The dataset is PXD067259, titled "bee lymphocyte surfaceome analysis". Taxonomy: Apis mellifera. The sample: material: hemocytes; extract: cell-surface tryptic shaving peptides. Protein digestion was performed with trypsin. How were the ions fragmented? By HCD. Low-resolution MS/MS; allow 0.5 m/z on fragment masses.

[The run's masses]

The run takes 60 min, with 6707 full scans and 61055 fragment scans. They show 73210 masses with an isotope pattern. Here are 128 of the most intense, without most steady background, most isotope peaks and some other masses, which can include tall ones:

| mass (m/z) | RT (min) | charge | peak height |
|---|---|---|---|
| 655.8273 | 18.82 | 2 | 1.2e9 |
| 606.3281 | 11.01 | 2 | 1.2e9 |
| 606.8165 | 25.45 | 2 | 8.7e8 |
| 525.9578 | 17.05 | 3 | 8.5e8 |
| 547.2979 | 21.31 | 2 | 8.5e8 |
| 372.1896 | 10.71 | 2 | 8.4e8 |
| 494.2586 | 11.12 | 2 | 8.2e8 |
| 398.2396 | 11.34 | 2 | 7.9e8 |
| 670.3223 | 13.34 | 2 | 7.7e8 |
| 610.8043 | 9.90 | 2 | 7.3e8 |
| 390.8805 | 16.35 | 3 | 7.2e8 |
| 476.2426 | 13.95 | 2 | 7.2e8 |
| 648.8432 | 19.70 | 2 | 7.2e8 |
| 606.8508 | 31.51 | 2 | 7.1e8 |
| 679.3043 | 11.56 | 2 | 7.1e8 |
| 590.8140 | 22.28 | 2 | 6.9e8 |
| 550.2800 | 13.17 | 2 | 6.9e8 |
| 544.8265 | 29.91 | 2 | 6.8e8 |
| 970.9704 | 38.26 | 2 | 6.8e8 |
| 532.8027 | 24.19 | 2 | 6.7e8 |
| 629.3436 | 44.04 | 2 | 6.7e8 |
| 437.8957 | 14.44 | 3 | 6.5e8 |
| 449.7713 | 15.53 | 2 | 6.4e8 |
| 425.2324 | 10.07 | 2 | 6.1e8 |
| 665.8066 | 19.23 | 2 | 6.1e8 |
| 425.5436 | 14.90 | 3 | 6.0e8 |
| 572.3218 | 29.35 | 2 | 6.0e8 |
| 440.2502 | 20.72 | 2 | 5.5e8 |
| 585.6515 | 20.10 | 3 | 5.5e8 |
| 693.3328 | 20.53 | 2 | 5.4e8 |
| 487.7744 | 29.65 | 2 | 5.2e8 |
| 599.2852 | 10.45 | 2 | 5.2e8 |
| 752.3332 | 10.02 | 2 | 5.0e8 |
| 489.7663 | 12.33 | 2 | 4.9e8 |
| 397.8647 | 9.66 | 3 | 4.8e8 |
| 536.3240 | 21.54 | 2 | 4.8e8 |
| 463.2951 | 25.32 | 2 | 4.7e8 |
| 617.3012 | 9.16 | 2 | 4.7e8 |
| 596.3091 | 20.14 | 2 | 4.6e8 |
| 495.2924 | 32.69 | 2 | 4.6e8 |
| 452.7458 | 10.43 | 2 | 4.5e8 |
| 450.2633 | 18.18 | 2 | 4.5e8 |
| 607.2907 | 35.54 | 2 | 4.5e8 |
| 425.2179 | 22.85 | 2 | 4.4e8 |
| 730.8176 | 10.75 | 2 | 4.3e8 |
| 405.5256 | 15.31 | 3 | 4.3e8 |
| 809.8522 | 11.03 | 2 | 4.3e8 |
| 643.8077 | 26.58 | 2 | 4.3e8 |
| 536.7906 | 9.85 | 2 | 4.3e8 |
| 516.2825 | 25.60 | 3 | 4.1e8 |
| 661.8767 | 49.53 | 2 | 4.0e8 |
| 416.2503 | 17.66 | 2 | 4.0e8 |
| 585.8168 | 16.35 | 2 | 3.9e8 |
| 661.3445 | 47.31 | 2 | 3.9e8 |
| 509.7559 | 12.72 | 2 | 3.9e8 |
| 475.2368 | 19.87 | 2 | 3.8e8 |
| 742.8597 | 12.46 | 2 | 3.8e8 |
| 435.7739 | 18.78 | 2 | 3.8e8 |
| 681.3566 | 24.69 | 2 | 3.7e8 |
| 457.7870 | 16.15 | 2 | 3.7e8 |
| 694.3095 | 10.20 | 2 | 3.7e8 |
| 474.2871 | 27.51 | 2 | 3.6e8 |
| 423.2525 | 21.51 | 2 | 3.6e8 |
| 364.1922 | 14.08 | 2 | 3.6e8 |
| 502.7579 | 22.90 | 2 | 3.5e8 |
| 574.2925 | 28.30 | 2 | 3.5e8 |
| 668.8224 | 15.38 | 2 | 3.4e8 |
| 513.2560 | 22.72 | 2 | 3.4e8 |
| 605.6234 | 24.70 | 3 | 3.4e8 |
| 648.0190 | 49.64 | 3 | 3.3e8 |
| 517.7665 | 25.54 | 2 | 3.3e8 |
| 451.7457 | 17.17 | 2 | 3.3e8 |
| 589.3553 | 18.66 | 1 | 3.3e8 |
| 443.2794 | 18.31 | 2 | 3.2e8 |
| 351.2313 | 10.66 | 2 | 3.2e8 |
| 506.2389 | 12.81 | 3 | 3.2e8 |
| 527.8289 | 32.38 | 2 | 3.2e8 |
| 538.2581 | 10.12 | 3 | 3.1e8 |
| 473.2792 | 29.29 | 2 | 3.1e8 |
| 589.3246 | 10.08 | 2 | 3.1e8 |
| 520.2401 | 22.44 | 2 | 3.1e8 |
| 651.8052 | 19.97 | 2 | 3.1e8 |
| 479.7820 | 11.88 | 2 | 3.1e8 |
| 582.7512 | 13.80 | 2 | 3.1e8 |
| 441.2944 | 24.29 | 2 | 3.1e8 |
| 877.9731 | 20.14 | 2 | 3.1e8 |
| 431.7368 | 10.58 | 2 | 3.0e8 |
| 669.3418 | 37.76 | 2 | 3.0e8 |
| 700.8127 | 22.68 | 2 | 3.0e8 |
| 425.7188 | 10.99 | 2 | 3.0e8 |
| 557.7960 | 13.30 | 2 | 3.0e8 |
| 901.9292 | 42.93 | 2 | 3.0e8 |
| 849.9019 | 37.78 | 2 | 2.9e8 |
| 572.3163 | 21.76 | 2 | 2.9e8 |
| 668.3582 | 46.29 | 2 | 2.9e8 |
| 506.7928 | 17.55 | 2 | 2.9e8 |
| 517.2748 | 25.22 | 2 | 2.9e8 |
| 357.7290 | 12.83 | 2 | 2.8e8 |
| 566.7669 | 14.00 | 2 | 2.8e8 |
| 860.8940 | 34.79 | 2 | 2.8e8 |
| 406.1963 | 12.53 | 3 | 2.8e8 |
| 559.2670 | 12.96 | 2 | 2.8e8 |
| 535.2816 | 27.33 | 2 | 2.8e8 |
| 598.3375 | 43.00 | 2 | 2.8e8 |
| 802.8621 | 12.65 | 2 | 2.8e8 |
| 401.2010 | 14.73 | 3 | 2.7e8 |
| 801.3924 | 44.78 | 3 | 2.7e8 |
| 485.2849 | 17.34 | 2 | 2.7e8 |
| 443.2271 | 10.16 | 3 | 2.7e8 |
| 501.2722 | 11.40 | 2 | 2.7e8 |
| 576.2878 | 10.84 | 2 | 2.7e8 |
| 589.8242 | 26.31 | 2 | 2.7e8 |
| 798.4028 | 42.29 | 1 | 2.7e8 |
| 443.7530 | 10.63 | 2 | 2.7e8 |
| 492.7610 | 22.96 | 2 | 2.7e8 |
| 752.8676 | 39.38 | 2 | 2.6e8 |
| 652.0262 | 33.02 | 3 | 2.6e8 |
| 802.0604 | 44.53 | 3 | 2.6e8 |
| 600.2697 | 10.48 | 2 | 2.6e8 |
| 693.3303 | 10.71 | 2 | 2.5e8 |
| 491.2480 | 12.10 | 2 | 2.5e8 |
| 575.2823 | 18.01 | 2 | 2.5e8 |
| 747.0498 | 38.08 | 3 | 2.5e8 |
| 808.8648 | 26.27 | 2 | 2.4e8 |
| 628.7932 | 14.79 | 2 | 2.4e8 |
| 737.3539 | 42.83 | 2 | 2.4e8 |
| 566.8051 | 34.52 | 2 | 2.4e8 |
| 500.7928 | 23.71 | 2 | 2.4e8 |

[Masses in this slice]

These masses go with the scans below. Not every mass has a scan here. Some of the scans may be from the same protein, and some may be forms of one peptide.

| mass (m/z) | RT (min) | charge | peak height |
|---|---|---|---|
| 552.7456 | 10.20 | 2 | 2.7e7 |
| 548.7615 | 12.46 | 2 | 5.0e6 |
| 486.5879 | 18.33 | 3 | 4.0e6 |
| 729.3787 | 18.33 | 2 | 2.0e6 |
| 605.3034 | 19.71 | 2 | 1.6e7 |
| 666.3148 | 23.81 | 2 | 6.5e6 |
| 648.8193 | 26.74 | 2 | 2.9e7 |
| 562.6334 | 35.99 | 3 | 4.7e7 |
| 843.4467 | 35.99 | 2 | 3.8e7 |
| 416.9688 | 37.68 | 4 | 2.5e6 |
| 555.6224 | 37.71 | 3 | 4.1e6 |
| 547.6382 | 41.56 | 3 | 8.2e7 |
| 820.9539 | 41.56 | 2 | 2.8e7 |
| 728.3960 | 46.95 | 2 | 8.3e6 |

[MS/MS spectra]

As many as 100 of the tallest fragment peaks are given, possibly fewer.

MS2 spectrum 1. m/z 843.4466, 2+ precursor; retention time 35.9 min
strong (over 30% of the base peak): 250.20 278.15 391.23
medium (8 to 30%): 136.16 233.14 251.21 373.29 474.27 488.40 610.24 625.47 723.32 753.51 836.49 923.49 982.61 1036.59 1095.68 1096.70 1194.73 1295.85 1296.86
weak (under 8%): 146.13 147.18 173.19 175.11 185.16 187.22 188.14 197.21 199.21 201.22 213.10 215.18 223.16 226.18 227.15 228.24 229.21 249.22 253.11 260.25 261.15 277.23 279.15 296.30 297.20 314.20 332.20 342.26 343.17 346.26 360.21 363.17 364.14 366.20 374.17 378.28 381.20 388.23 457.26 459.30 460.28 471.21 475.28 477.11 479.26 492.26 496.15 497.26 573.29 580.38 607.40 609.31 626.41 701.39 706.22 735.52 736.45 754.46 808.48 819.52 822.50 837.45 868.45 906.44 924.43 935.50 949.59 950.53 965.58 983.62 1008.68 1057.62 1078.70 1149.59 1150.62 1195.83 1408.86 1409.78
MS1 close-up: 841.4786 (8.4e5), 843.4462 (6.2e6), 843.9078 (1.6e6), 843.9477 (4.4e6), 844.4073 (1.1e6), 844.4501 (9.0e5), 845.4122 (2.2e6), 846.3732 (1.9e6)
Marked peaks: 136.16 -> Y immonium, 147.18 -> y1, 250.20 -> a2, 278.15 -> b2, 373.29 -> b3-H2O or y3, 391.23 -> b3, 474.27 -> b4-H2O, 488.40 -> y4, 492.26 -> b4, 573.29 -> b5-H2O, 607.40 -> y5-H2O, 625.47 -> y5, 626.41 -> y5 iso1, 735.52 -> y6-H2O, 736.45 -> y6-NH3, 753.51 -> y6, 754.46 -> y6 iso1, 868.45 -> y7, 965.58 -> y8-NH3, 982.61 -> y8, 983.62 -> y8 iso1, 1078.70 -> y9-NH3, 1095.68 -> y9, 1096.70 -> y9 iso1, 1194.73 -> y10, 1195.83 -> y10 iso1, 1295.85 -> y11, 1296.86 -> y11 iso1
Candidates:
1. NYITVLNDQHDLLK, secure, 99%
From: Larval-specific very high density lipoprotein precursor (726182, A0A7M6UWP8)

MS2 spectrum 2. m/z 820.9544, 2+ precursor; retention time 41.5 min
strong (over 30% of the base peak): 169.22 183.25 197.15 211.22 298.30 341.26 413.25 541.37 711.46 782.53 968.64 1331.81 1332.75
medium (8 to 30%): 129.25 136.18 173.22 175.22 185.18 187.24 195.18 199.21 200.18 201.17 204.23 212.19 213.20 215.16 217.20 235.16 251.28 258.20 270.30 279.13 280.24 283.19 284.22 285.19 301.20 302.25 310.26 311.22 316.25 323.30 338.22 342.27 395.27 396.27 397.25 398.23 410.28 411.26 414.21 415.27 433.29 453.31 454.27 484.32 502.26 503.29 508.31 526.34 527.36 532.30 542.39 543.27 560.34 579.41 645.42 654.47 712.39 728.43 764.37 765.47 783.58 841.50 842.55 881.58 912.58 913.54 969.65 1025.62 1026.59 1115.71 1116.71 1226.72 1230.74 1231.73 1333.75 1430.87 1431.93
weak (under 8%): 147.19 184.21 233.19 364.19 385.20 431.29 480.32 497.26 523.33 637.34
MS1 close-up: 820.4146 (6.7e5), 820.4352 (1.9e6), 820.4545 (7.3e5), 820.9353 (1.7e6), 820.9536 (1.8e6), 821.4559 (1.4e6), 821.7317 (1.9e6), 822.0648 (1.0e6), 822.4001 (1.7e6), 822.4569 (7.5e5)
Marked peaks: 129.25 -> y1-H2O, 147.19 -> y1, 183.25 -> a2, 204.23 -> y2, 211.22 -> b2, 310.26 -> b3, 323.30 -> y3-H2O, 341.26 -> y3, 411.26 -> b4, 454.27 -> y4, 508.31 -> b5-H2O, 523.33 -> y5-H2O, 526.34 -> b5, 541.37 -> y5, 542.39 -> y5 iso1, 637.34 -> y6-NH3, 645.42 -> a6, 654.47 -> y6, 711.46 -> y7, 712.39 -> y7 iso1, 765.47 -> y8-NH3, 782.53 -> y8, 783.58 -> y8 iso1, 841.50 -> b8-H2O, 881.58 -> y9, 912.58 -> b9-H2O, 968.64 -> y10, 969.65 -> y10 iso1, 1115.71 -> y11, 1116.71 -> y11 iso1, 1230.74 -> y12, 1231.73 -> y12 iso1, 1331.81 -> y13, 1332.75 -> y13 iso1, 1430.87 -> y14
Candidates:
1. LPVTDFSVAGISIHGK, secure, 99%
From: Larval-specific very high density lipoprotein precursor (726182, A0A7M6UWP8)

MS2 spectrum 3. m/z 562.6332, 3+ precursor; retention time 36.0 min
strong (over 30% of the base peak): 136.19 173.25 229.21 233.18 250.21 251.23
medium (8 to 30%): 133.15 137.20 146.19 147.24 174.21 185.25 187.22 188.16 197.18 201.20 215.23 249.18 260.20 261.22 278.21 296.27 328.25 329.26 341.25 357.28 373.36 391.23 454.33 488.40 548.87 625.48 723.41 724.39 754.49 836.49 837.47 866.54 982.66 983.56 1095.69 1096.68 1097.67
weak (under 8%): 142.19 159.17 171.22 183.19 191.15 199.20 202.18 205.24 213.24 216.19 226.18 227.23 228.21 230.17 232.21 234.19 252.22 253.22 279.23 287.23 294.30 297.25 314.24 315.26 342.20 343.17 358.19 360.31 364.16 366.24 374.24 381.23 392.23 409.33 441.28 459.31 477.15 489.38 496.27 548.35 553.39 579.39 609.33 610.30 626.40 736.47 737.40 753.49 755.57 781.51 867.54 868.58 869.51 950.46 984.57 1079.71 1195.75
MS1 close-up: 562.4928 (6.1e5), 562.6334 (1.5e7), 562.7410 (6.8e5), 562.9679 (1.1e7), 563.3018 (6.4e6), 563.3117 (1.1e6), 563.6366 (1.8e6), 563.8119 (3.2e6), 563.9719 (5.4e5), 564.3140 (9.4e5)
Same neutral mass as scan 1, in a different charge state and at about the same time. Recurring here: scan 1's b3, y1, y4, y5, y6, y7, y8 and y9.
Marked peaks: 136.19 -> Y immonium, 147.24 -> y1, 187.22 -> y3²⁺, 250.21 -> a2, 260.20 -> y2 or b2-H2O, 278.21 -> b2, 296.27 -> b5²⁺, 373.36 -> y3, 391.23 -> b3, 488.40 -> y4, 489.38 -> y4 iso1, 548.35 -> y9²⁺, 625.48 -> y5, 736.47 -> y6-NH3, 753.49 -> y6, 868.58 -> y7, 982.66 -> y8, 1095.69 -> y9
Candidates:
1. NYITVLNDQHDLLK, secure, 99%
From: Larval-specific very high density lipoprotein precursor (726182, A0A7M6UWP8)

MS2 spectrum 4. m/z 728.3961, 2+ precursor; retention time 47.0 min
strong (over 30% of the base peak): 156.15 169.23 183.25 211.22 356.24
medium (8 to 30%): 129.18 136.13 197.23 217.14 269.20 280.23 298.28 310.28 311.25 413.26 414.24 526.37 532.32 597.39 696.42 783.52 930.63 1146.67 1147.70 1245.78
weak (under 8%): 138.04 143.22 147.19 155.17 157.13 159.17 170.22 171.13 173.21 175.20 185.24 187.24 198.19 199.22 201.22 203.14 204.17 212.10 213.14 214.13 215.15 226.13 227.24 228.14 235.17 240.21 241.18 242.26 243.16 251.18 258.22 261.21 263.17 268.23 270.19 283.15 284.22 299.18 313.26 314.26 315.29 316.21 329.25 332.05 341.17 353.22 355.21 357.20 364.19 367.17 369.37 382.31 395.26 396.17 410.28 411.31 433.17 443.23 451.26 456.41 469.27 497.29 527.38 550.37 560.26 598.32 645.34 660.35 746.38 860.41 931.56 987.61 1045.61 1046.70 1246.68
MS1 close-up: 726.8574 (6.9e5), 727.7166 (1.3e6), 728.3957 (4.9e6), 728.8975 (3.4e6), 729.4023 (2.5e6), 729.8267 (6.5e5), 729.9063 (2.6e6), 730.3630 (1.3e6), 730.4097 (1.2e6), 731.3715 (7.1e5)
Against scan 2, the neutral mass is about 185.12 Da lighter. Shared peaks include that scan's b2 and b3. Moved by the same mass: that scan's y3 to 156.15 (y1 here), y4 to 269.20 (y2 here), y5 to 356.24 (y3 here), y6 to 469.27 (y4 here), y8 to 597.39 (y6 here).
Marked peaks: 156.15 -> y1, 183.25 -> a2, 211.22 -> b2, 251.18 -> y2-H2O, 269.20 -> y2, 310.28 -> b3, 356.24 -> y3, 357.20 -> y3 iso1, 469.27 -> y4, 526.37 -> b5 or y5, 597.39 -> y6, 598.32 -> y6 iso1, 645.34 -> a6, 696.42 -> y7, 783.52 -> y8, 930.63 -> y9 or b9, 987.61 -> b10, 1045.61 -> y10, 1046.70 -> y10 iso1, 1146.67 -> y11, 1147.70 -> y11 iso1, 1245.78 -> y12, 1246.68 -> y12 iso1
Candidates:
1. LPVTDFSVAGISIH, secure, 99%
From: Larval-specific very high density lipoprotein precursor (726182, A0A7M6UWP8)

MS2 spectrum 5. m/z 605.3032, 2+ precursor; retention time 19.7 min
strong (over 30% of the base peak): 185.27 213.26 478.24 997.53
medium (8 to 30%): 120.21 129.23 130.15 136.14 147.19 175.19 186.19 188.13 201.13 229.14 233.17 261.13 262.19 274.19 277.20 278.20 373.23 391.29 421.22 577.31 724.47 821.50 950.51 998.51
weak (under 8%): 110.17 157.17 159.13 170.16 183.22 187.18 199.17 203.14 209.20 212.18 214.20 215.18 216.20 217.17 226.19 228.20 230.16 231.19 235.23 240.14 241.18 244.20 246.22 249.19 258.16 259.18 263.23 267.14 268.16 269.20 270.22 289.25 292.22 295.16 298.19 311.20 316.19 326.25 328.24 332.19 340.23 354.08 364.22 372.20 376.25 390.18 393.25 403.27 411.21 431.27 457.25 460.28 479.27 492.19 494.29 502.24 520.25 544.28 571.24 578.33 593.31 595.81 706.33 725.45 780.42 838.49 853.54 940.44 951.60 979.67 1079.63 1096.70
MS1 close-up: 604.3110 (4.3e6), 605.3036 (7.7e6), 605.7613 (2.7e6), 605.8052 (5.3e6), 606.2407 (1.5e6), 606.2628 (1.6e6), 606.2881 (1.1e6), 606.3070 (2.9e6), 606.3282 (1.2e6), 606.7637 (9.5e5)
Marked peaks: 120.21 -> F immonium, 129.23 -> y1-H2O, 147.19 -> y1, 185.27 -> a2, 213.26 -> b2, 244.20 -> y2-H2O, 262.19 -> y2, 270.22 -> b3, 373.23 -> y3-H2O, 391.29 -> y3, 460.28 -> y4-H2O, 478.24 -> y4, 479.27 -> y4 iso1, 577.31 -> y5, 578.33 -> y5 iso1, 706.33 -> y6, 853.54 -> y7, 940.44 -> y8, 997.53 -> y9, 998.51 -> y9 iso1
Candidates:
1. LVGSFEVSEDK, secure, 99%
From: Larval-specific very high density lipoprotein precursor (726182, A0A7M6UWP8)

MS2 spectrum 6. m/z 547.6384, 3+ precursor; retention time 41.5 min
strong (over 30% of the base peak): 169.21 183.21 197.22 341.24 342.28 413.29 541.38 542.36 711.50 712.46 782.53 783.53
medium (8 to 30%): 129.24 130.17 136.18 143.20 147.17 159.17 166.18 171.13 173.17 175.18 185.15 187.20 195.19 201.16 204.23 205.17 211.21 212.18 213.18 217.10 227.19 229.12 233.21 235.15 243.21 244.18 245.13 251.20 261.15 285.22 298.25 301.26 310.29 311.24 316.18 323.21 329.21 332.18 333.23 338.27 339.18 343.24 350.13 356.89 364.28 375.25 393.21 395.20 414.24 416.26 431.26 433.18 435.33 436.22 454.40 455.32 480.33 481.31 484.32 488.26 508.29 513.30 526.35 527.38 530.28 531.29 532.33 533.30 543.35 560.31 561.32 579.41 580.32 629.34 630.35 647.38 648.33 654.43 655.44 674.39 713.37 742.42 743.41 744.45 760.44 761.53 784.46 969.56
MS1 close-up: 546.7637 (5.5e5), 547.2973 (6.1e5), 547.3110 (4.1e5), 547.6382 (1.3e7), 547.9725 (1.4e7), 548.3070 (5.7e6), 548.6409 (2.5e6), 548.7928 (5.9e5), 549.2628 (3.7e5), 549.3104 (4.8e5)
The same neutral mass as scan 2, at another charge and at about the same time. Shared peaks include that scan's y1, y2, y3, y4, y5, y6, y7 and y8.
Marked peaks: 147.17 -> y1, 183.21 -> a2, 187.20 -> y2-NH3, 204.23 -> y2, 211.21 -> b2, 310.29 -> b3, 323.21 -> y3-H2O, 341.24 -> y3, 454.40 -> y4, 526.35 -> b5, 541.38 -> y5, 654.43 -> y6, 711.50 -> y7, 742.42 -> b7-H2O, 760.44 -> b7, 782.53 -> y8
Candidates:
1. LPVTDFSVAGISIHGK, secure, 99%
From: Larval-specific very high density lipoprotein precursor (726182, A0A7M6UWP8)

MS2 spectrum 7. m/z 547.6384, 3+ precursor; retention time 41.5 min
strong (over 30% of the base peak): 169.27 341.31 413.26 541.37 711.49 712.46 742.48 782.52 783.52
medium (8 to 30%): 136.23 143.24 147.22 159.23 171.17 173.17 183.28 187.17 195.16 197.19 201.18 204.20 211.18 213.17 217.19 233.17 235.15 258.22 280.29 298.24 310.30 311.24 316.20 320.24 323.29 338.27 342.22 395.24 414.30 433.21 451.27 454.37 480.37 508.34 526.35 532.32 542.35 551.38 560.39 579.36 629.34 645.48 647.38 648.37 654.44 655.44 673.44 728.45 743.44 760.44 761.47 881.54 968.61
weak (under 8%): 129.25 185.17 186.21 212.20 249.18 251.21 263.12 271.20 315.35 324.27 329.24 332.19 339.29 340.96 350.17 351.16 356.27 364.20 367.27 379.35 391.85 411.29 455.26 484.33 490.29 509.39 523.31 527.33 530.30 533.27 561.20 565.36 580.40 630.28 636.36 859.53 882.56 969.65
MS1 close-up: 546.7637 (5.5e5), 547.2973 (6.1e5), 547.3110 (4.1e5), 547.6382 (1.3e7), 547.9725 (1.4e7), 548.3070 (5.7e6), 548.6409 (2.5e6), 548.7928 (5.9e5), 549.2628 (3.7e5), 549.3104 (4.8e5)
The same precursor as scan 6 and at about the same time. Recurring here: scan 6's y1, y2, y3, y4, y5, y6, y7 and y8.
Marked peaks: 129.25 -> y1-H2O, 147.22 -> y1, 171.17 -> y3²⁺, 183.28 -> a2, 187.17 -> y2-NH3, 204.20 -> y2, 211.18 -> b2, 271.20 -> y5²⁺, 310.30 -> b3, 341.31 -> y3, 356.27 -> y7²⁺, 391.85 -> y8²⁺, 411.29 -> b4, 454.37 -> y4, 455.26 -> y4 iso1, 508.34 -> b5-H2O, 509.39 -> b5-H2O iso1, 523.31 -> y5-H2O, 526.35 -> b5, 527.33 -> b5 iso1, 541.37 -> y5, 542.35 -> y5 iso1, 654.44 -> y6, 673.44 -> b6, 711.49 -> y7, 712.46 -> y7 iso1, 742.48 -> b7-H2O, 743.44 -> b7-H2O iso1, 760.44 -> b7, 761.47 -> b7 iso1, 782.52 -> y8, 783.52 -> y8 iso1, 859.53 -> b8, 881.54 -> y9, 882.56 -> y9 iso1, 968.61 -> y10
Candidates:
1. LPVTDFSVAGISIHGK, secure, 99%
From: Larval-specific very high density lipoprotein precursor (726182, A0A7M6UWP8)

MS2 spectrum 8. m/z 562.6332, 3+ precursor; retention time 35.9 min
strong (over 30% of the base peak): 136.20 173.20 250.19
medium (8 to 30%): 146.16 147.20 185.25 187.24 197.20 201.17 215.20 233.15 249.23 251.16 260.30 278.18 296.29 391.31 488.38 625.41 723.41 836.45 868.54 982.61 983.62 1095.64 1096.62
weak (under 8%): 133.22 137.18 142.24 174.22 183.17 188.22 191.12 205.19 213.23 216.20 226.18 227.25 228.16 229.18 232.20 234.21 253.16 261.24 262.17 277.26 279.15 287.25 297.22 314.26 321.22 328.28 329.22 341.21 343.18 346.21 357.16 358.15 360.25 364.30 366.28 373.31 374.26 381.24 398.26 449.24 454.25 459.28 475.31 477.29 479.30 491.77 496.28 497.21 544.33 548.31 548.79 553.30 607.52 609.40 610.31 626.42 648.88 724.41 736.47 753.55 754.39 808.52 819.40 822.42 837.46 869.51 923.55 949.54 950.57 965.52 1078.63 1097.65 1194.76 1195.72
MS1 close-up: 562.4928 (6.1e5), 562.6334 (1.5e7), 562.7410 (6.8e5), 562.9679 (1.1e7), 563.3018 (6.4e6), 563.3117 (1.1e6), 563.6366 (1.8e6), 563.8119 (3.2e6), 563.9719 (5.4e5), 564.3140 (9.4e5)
Same precursor as scan 3 and at about the same time. Recurring here: scan 3's y1, y3²⁺, y4, y5, y6, y7, y8 and y9.
Marked peaks: 136.20 -> Y immonium, 147.20 -> y1, 187.24 -> y3²⁺, 250.19 -> a2, 260.30 -> y2, 278.18 -> b2, 296.29 -> b5²⁺, 391.31 -> b3, 475.31 -> b4-NH3, 488.38 -> y4, 625.41 -> y5, 626.42 -> y5 iso1, 736.47 -> y6-NH3, 753.55 -> y6, 754.39 -> y6 iso1, 868.54 -> y7, 869.51 -> y7 iso1, 982.61 -> y8, 983.62 -> y8 iso1, 1095.64 -> y9, 1096.62 -> y9 iso1, 1194.76 -> y10, 1195.72 -> y10 iso1
Candidates:
1. NYITVLNDQHDLLK, secure, 99%
From: Larval-specific very high density lipoprotein precursor (726182, A0A7M6UWP8)

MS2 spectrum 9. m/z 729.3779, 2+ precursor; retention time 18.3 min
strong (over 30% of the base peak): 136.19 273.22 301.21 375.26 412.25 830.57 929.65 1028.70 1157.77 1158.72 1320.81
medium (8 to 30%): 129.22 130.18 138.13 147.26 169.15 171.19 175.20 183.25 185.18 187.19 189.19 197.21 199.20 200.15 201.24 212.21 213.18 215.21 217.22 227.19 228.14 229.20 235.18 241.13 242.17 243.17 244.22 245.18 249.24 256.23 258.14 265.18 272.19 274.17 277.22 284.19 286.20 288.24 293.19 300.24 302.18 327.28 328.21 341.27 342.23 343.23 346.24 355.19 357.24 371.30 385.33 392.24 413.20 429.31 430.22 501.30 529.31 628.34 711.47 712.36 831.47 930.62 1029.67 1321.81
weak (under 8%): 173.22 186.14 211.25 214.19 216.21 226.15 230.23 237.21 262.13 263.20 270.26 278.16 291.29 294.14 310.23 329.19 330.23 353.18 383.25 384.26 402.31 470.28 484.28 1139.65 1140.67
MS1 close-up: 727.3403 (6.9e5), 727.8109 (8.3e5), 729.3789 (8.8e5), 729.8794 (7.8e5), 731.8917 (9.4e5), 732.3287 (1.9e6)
Marked peaks: 136.19 -> Y immonium, 175.20 -> y1, 270.26 -> y2-H2O, 273.22 -> a2, 288.24 -> y2, 301.21 -> b2, 384.26 -> y3-H2O, 385.33 -> y3-NH3, 412.25 -> b3-H2O, 413.20 -> b3-H2O iso1, 430.22 -> b3, 501.30 -> a4 or y4, 529.31 -> b4, 628.34 -> b5, 711.47 -> b6-H2O, 712.36 -> b6-H2O iso1, 830.57 -> y7, 831.47 -> y7 iso1, 929.65 -> y8, 930.62 -> y8 iso1, 1028.70 -> y9, 1029.67 -> y9 iso1, 1139.65 -> y10-H2O, 1140.67 -> y10-NH3, 1157.77 -> y10, 1158.72 -> y10 iso1, 1320.81 -> y11, 1321.81 -> y11 iso1
Candidates:
1. HYEVVTNNVNLR, secure, 99%
From: Larval-specific very high density lipoprotein precursor (726182, A0A7M6UWP8)

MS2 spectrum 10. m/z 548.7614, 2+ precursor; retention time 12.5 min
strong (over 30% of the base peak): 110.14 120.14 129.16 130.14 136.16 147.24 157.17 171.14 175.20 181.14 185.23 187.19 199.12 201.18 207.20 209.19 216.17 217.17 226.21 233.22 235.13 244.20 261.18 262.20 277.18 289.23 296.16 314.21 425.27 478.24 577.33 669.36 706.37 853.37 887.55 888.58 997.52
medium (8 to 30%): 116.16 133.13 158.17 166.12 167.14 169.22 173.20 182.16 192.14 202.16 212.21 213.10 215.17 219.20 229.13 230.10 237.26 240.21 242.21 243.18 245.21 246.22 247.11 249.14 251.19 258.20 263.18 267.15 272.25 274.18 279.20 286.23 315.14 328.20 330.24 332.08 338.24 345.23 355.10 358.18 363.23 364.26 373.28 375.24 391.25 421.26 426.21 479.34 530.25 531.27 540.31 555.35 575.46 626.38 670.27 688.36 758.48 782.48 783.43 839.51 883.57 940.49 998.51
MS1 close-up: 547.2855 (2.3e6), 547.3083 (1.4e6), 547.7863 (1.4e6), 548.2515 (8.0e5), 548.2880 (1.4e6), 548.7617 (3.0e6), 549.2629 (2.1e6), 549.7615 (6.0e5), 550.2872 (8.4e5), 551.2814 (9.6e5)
Against scan 5, the neutral mass is about 113.08 Da lighter. Shared peaks include scan 5's y1, y2, y4, y5, y6, y7, y8 and y9. Shifted by that mass: that scan's b3 to 157.17 (b2 here).
Marked peaks: 120.14 -> F immonium, 129.16 -> a2, 147.24 -> y1, 157.17 -> b2, 216.17 -> a3, 226.21 -> b3-H2O, 244.20 -> b3, 262.20 -> y2, 289.23 -> y5²⁺, 363.23 -> a4, 373.28 -> b4-H2O, 391.25 -> y3 or b4, 478.24 -> y4, 479.34 -> y4 iso1, 577.33 -> y5, 688.36 -> b7-H2O or y6-H2O, 706.37 -> y6, 853.37 -> y7, 940.49 -> y8, 997.52 -> y9, 998.51 -> y9 iso1
Candidates:
1. VGSFEVSEDK, secure, 99%
From: Larval-specific very high density lipoprotein precursor (726182, A0A7M6UWP8)

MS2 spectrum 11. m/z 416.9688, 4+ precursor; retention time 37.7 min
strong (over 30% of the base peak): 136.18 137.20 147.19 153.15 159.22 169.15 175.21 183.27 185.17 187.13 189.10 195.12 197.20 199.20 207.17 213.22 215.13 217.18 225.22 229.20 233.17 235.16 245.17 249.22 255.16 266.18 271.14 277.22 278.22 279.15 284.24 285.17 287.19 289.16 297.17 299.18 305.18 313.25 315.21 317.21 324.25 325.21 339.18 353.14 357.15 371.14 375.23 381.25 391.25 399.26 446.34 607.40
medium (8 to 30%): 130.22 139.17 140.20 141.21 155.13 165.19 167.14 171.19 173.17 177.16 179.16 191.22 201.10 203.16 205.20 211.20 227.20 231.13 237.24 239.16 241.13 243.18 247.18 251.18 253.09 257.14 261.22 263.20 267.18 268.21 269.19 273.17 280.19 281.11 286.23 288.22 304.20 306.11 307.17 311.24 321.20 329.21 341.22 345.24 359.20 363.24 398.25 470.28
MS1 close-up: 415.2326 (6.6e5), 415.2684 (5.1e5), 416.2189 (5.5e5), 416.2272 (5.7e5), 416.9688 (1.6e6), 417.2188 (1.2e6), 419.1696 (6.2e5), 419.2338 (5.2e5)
Marked peaks: 136.18 -> Y immonium, 147.19 -> y1, 159.22 -> W immonium, 249.22 -> a2, 277.22 -> b2, 284.24 -> y2, 363.24 -> a3, 391.25 -> b3, 470.28 -> y4 or b4-H2O, 607.40 -> y5
Candidates:
1. IYNPVADVWHSVHK, probable, 90%
From: Larval-specific very high density lipoprotein precursor (726182, A0A7M6UWP8)

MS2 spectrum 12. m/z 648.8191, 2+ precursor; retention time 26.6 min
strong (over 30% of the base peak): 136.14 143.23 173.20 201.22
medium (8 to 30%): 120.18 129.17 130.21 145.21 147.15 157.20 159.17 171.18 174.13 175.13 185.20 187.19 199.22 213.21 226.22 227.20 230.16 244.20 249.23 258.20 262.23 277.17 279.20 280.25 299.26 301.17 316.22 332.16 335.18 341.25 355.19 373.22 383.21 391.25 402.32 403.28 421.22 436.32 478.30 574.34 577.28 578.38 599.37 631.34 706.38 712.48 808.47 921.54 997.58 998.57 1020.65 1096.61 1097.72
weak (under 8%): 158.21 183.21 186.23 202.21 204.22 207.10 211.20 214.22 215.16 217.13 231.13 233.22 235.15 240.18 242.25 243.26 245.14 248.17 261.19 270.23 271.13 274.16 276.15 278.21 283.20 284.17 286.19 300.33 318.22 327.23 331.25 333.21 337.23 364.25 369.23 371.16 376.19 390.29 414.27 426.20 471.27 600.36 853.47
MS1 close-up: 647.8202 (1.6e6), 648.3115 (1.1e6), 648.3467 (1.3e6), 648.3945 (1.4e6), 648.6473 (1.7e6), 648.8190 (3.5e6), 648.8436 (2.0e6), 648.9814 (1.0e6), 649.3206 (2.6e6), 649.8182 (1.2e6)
Against scan 5, this peptide measures about 87.03 Da heavier. Recurring here: scan 5's y1, y2, y3, y4, y5, y6, y7 and y9.
Marked peaks: 120.18 -> F immonium, 129.17 -> y1-H2O, 147.15 -> y1, 173.20 -> a2, 183.21 -> b2-H2O, 201.22 -> b2, 244.20 -> y2-H2O, 262.23 -> y2, 373.22 -> y3-H2O, 391.25 -> y3, 478.30 -> y4, 577.28 -> y5, 706.38 -> y6, 853.47 -> y7, 997.58 -> y9, 998.57 -> y9 iso1, 1096.61 -> y10
Candidates:
1. SLVGSFEVSEDK, secure, 99%
From: Larval-specific very high density lipoprotein precursor (726182, A0A7M6UWP8)

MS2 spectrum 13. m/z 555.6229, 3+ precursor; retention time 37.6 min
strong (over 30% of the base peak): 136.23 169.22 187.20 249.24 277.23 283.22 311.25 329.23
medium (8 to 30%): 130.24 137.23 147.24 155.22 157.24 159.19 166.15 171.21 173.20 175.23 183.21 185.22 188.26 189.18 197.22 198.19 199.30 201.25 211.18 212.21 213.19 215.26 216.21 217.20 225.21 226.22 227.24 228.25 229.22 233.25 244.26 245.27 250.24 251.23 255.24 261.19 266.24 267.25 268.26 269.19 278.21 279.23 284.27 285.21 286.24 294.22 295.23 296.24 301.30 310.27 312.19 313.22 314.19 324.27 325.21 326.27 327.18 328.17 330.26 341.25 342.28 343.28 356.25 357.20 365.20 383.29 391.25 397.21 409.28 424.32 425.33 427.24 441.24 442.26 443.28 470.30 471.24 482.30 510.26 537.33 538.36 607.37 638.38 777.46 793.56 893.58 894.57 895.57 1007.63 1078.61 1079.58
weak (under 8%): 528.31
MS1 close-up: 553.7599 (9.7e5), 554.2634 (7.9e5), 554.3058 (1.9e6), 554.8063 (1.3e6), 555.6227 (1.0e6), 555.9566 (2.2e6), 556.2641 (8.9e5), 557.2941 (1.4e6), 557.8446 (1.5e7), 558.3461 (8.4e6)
Same neutral mass as scan 11, in a different charge state and at about the same time. The peaks in common include that scan's b2, b3, y1, y2 and y5.
Marked peaks: 136.23 -> Y immonium, 147.24 -> y1, 159.19 -> W immonium, 249.24 -> a2, 266.24 -> y2-H2O, 277.23 -> b2, 284.27 -> y2, 383.29 -> y3, 391.25 -> b3, 470.30 -> y4, 607.37 -> y5, 793.56 -> y6, 1007.63 -> y8, 1078.61 -> y9, 1079.58 -> y9 iso1
Candidates:
1. IYNPVADVWHSVHK, secure, 99%
From: Larval-specific very high density lipoprotein precursor (726182, A0A7M6UWP8)

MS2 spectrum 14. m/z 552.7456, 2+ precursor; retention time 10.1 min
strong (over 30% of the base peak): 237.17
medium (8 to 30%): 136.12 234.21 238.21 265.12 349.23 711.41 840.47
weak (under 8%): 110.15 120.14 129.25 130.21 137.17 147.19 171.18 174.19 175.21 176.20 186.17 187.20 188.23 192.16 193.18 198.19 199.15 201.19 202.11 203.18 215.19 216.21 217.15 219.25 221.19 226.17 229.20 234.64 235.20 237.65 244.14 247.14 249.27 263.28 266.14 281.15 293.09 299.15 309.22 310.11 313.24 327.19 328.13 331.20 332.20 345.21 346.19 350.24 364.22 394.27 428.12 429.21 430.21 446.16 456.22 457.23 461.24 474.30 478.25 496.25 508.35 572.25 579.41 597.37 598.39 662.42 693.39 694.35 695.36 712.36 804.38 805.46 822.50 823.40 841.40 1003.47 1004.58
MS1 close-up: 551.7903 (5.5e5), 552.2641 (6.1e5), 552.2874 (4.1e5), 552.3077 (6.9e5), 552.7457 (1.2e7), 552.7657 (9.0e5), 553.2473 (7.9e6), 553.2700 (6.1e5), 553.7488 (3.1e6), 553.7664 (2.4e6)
Marked peaks: 120.14 -> F immonium, 129.25 -> y1-H2O, 136.12 -> Y immonium, 147.19 -> y1, 216.21 -> y2-H2O, 234.21 -> y2, 237.17 -> a2, 265.12 -> b2, 331.20 -> y3-H2O, 349.23 -> y3, 350.24 -> y3 iso1, 478.25 -> y4-H2O, 496.25 -> y4, 597.37 -> y5, 693.39 -> y6-H2O, 694.35 -> y6-NH3, 695.36 -> y6-NH3 iso1, 711.41 -> y6, 712.36 -> y6 iso1, 822.50 -> y7-H2O, 840.47 -> y7, 841.40 -> y7 iso1, 1003.47 -> y8, 1004.58 -> y8 iso1
Candidates:
1. TYENTFDSK, secure, 99%
From: Larval-specific very high density lipoprotein precursor (726182, A0A7M6UWP8)

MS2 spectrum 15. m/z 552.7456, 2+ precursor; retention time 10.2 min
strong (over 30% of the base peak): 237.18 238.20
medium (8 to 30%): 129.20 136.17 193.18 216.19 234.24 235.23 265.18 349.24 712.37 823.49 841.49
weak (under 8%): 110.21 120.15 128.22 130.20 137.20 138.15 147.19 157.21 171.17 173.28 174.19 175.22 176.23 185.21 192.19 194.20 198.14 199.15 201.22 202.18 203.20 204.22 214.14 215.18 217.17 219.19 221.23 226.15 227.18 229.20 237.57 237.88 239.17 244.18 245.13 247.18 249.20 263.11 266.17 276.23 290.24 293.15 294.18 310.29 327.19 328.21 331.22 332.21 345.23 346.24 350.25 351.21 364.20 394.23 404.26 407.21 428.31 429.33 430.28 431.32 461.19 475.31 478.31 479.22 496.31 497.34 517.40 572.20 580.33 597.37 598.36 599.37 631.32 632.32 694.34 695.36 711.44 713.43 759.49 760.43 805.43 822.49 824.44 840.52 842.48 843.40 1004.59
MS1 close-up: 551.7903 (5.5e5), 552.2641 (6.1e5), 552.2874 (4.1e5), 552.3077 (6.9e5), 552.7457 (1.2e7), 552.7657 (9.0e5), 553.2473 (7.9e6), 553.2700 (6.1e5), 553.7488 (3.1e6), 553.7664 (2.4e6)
The same precursor as scan 14 and at about the same time. Recurring here: scan 14's b2, y1, y2, y3, y4, y5, y6 and y7.
Marked peaks: 120.15 -> F immonium, 129.20 -> y1-H2O, 136.17 -> Y immonium, 147.19 -> y1, 216.19 -> y2-H2O, 234.24 -> y2, 237.18 -> a2, 247.18 -> b2-H2O, 265.18 -> b2, 331.22 -> y3-H2O, 332.21 -> y3-NH3, 349.24 -> y3, 478.31 -> y4-H2O, 496.31 -> y4, 597.37 -> y5, 694.34 -> y6-NH3, 711.44 -> y6, 822.49 -> y7-H2O, 823.49 -> y7-NH3, 824.44 -> y7-NH3 iso1, 840.52 -> y7
Candidates:
1. TYENTFDSK, secure, 99%
From: Larval-specific very high density lipoprotein precursor (726182, A0A7M6UWP8)

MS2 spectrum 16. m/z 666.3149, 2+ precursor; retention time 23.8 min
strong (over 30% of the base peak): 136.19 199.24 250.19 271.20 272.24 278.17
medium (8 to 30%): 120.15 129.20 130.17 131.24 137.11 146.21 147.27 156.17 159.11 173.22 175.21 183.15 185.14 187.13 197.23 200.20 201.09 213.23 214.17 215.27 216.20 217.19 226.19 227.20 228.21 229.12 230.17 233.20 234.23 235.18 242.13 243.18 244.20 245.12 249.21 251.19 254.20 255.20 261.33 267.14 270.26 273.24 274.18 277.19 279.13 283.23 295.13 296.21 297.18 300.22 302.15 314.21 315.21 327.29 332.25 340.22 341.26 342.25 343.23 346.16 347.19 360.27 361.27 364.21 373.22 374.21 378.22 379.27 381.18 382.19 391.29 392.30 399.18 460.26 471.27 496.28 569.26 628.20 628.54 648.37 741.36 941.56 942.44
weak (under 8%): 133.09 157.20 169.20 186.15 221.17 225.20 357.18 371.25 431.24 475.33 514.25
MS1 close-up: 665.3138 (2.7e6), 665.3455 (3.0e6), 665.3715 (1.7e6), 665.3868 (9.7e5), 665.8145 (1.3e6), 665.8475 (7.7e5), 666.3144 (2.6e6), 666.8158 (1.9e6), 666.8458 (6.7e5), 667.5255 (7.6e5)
Against scan 3, this peptide measures about 354.26 Da lighter. The peaks in common include that scan's b2 and b3. Shifted by that mass: that scan's y5 to 271.20 (y2 here), y6 to 399.18 (y3 here), y7 to 514.25 (y4 here), y8 to 628.20 (y5 here), y9 to 741.36 (y6 here).
Marked peaks: 136.19 -> Y immonium, 250.19 -> a2, 271.20 -> y2, 278.17 -> b2, 371.25 -> y6²⁺, 373.22 -> b3-H2O, 374.21 -> b3-NH3, 391.29 -> b3, 392.30 -> b3 iso1, 399.18 -> y3, 475.33 -> b4-NH3, 514.25 -> y4, 628.20 -> y5, 741.36 -> y6, 941.56 -> y8, 942.44 -> y8 iso1
Candidates:
1. NYITVLNDQHD, secure, 99%
From: Larval-specific very high density lipoprotein precursor (726182, A0A7M6UWP8)

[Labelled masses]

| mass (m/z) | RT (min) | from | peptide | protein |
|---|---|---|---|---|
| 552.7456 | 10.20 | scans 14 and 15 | TYENTFDSK | Larval-specific very high density lipoprotein precursor (A0A7M6UWP8) |
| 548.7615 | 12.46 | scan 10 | VGSFEVSEDK | Larval-specific very high density lipoprotein precursor (A0A7M6UWP8) |
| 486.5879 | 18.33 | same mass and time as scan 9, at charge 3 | HYEVVTNNVNLR | Larval-specific very high density lipoprotein precursor (A0A7M6UWP8) |
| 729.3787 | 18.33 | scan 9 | HYEVVTNNVNLR | Larval-specific very high density lipoprotein precursor (A0A7M6UWP8) |
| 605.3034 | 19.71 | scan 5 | LVGSFEVSEDK | Larval-specific very high density lipoprotein precursor (A0A7M6UWP8) |
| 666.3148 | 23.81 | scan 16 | NYITVLNDQHD | Larval-specific very high density lipoprotein precursor (A0A7M6UWP8) |
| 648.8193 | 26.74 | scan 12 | SLVGSFEVSEDK | Larval-specific very high density lipoprotein precursor (A0A7M6UWP8) |
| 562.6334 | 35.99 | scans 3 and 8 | NYITVLNDQHDLLK | Larval-specific very high density lipoprotein precursor (A0A7M6UWP8) |
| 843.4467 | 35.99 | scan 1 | NYITVLNDQHDLLK | Larval-specific very high density lipoprotein precursor (A0A7M6UWP8) |
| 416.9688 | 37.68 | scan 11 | IYNPVADVWHSVHK | Larval-specific very high density lipoprotein precursor (A0A7M6UWP8) |
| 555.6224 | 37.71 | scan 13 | IYNPVADVWHSVHK | Larval-specific very high density lipoprotein precursor (A0A7M6UWP8) |
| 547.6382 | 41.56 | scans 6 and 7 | LPVTDFSVAGISIHGK | Larval-specific very high density lipoprotein precursor (A0A7M6UWP8) |
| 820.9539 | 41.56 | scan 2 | LPVTDFSVAGISIHGK | Larval-specific very high density lipoprotein precursor (A0A7M6UWP8) |
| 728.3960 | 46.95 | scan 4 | LPVTDFSVAGISIH | Larval-specific very high density lipoprotein precursor (A0A7M6UWP8) |

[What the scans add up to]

- Scans 1, 2, 3, 4, 5, 6, 7, 8, 9, 10, 11, 12, 13, 14, 15 and 16: 10 peptides of Larval-specific very high density lipoprotein precursor (726182, A0A7M6UWP8). These scans cover residues 838-849, 872-885, 915-944 and 952-972 of its 1507 residues.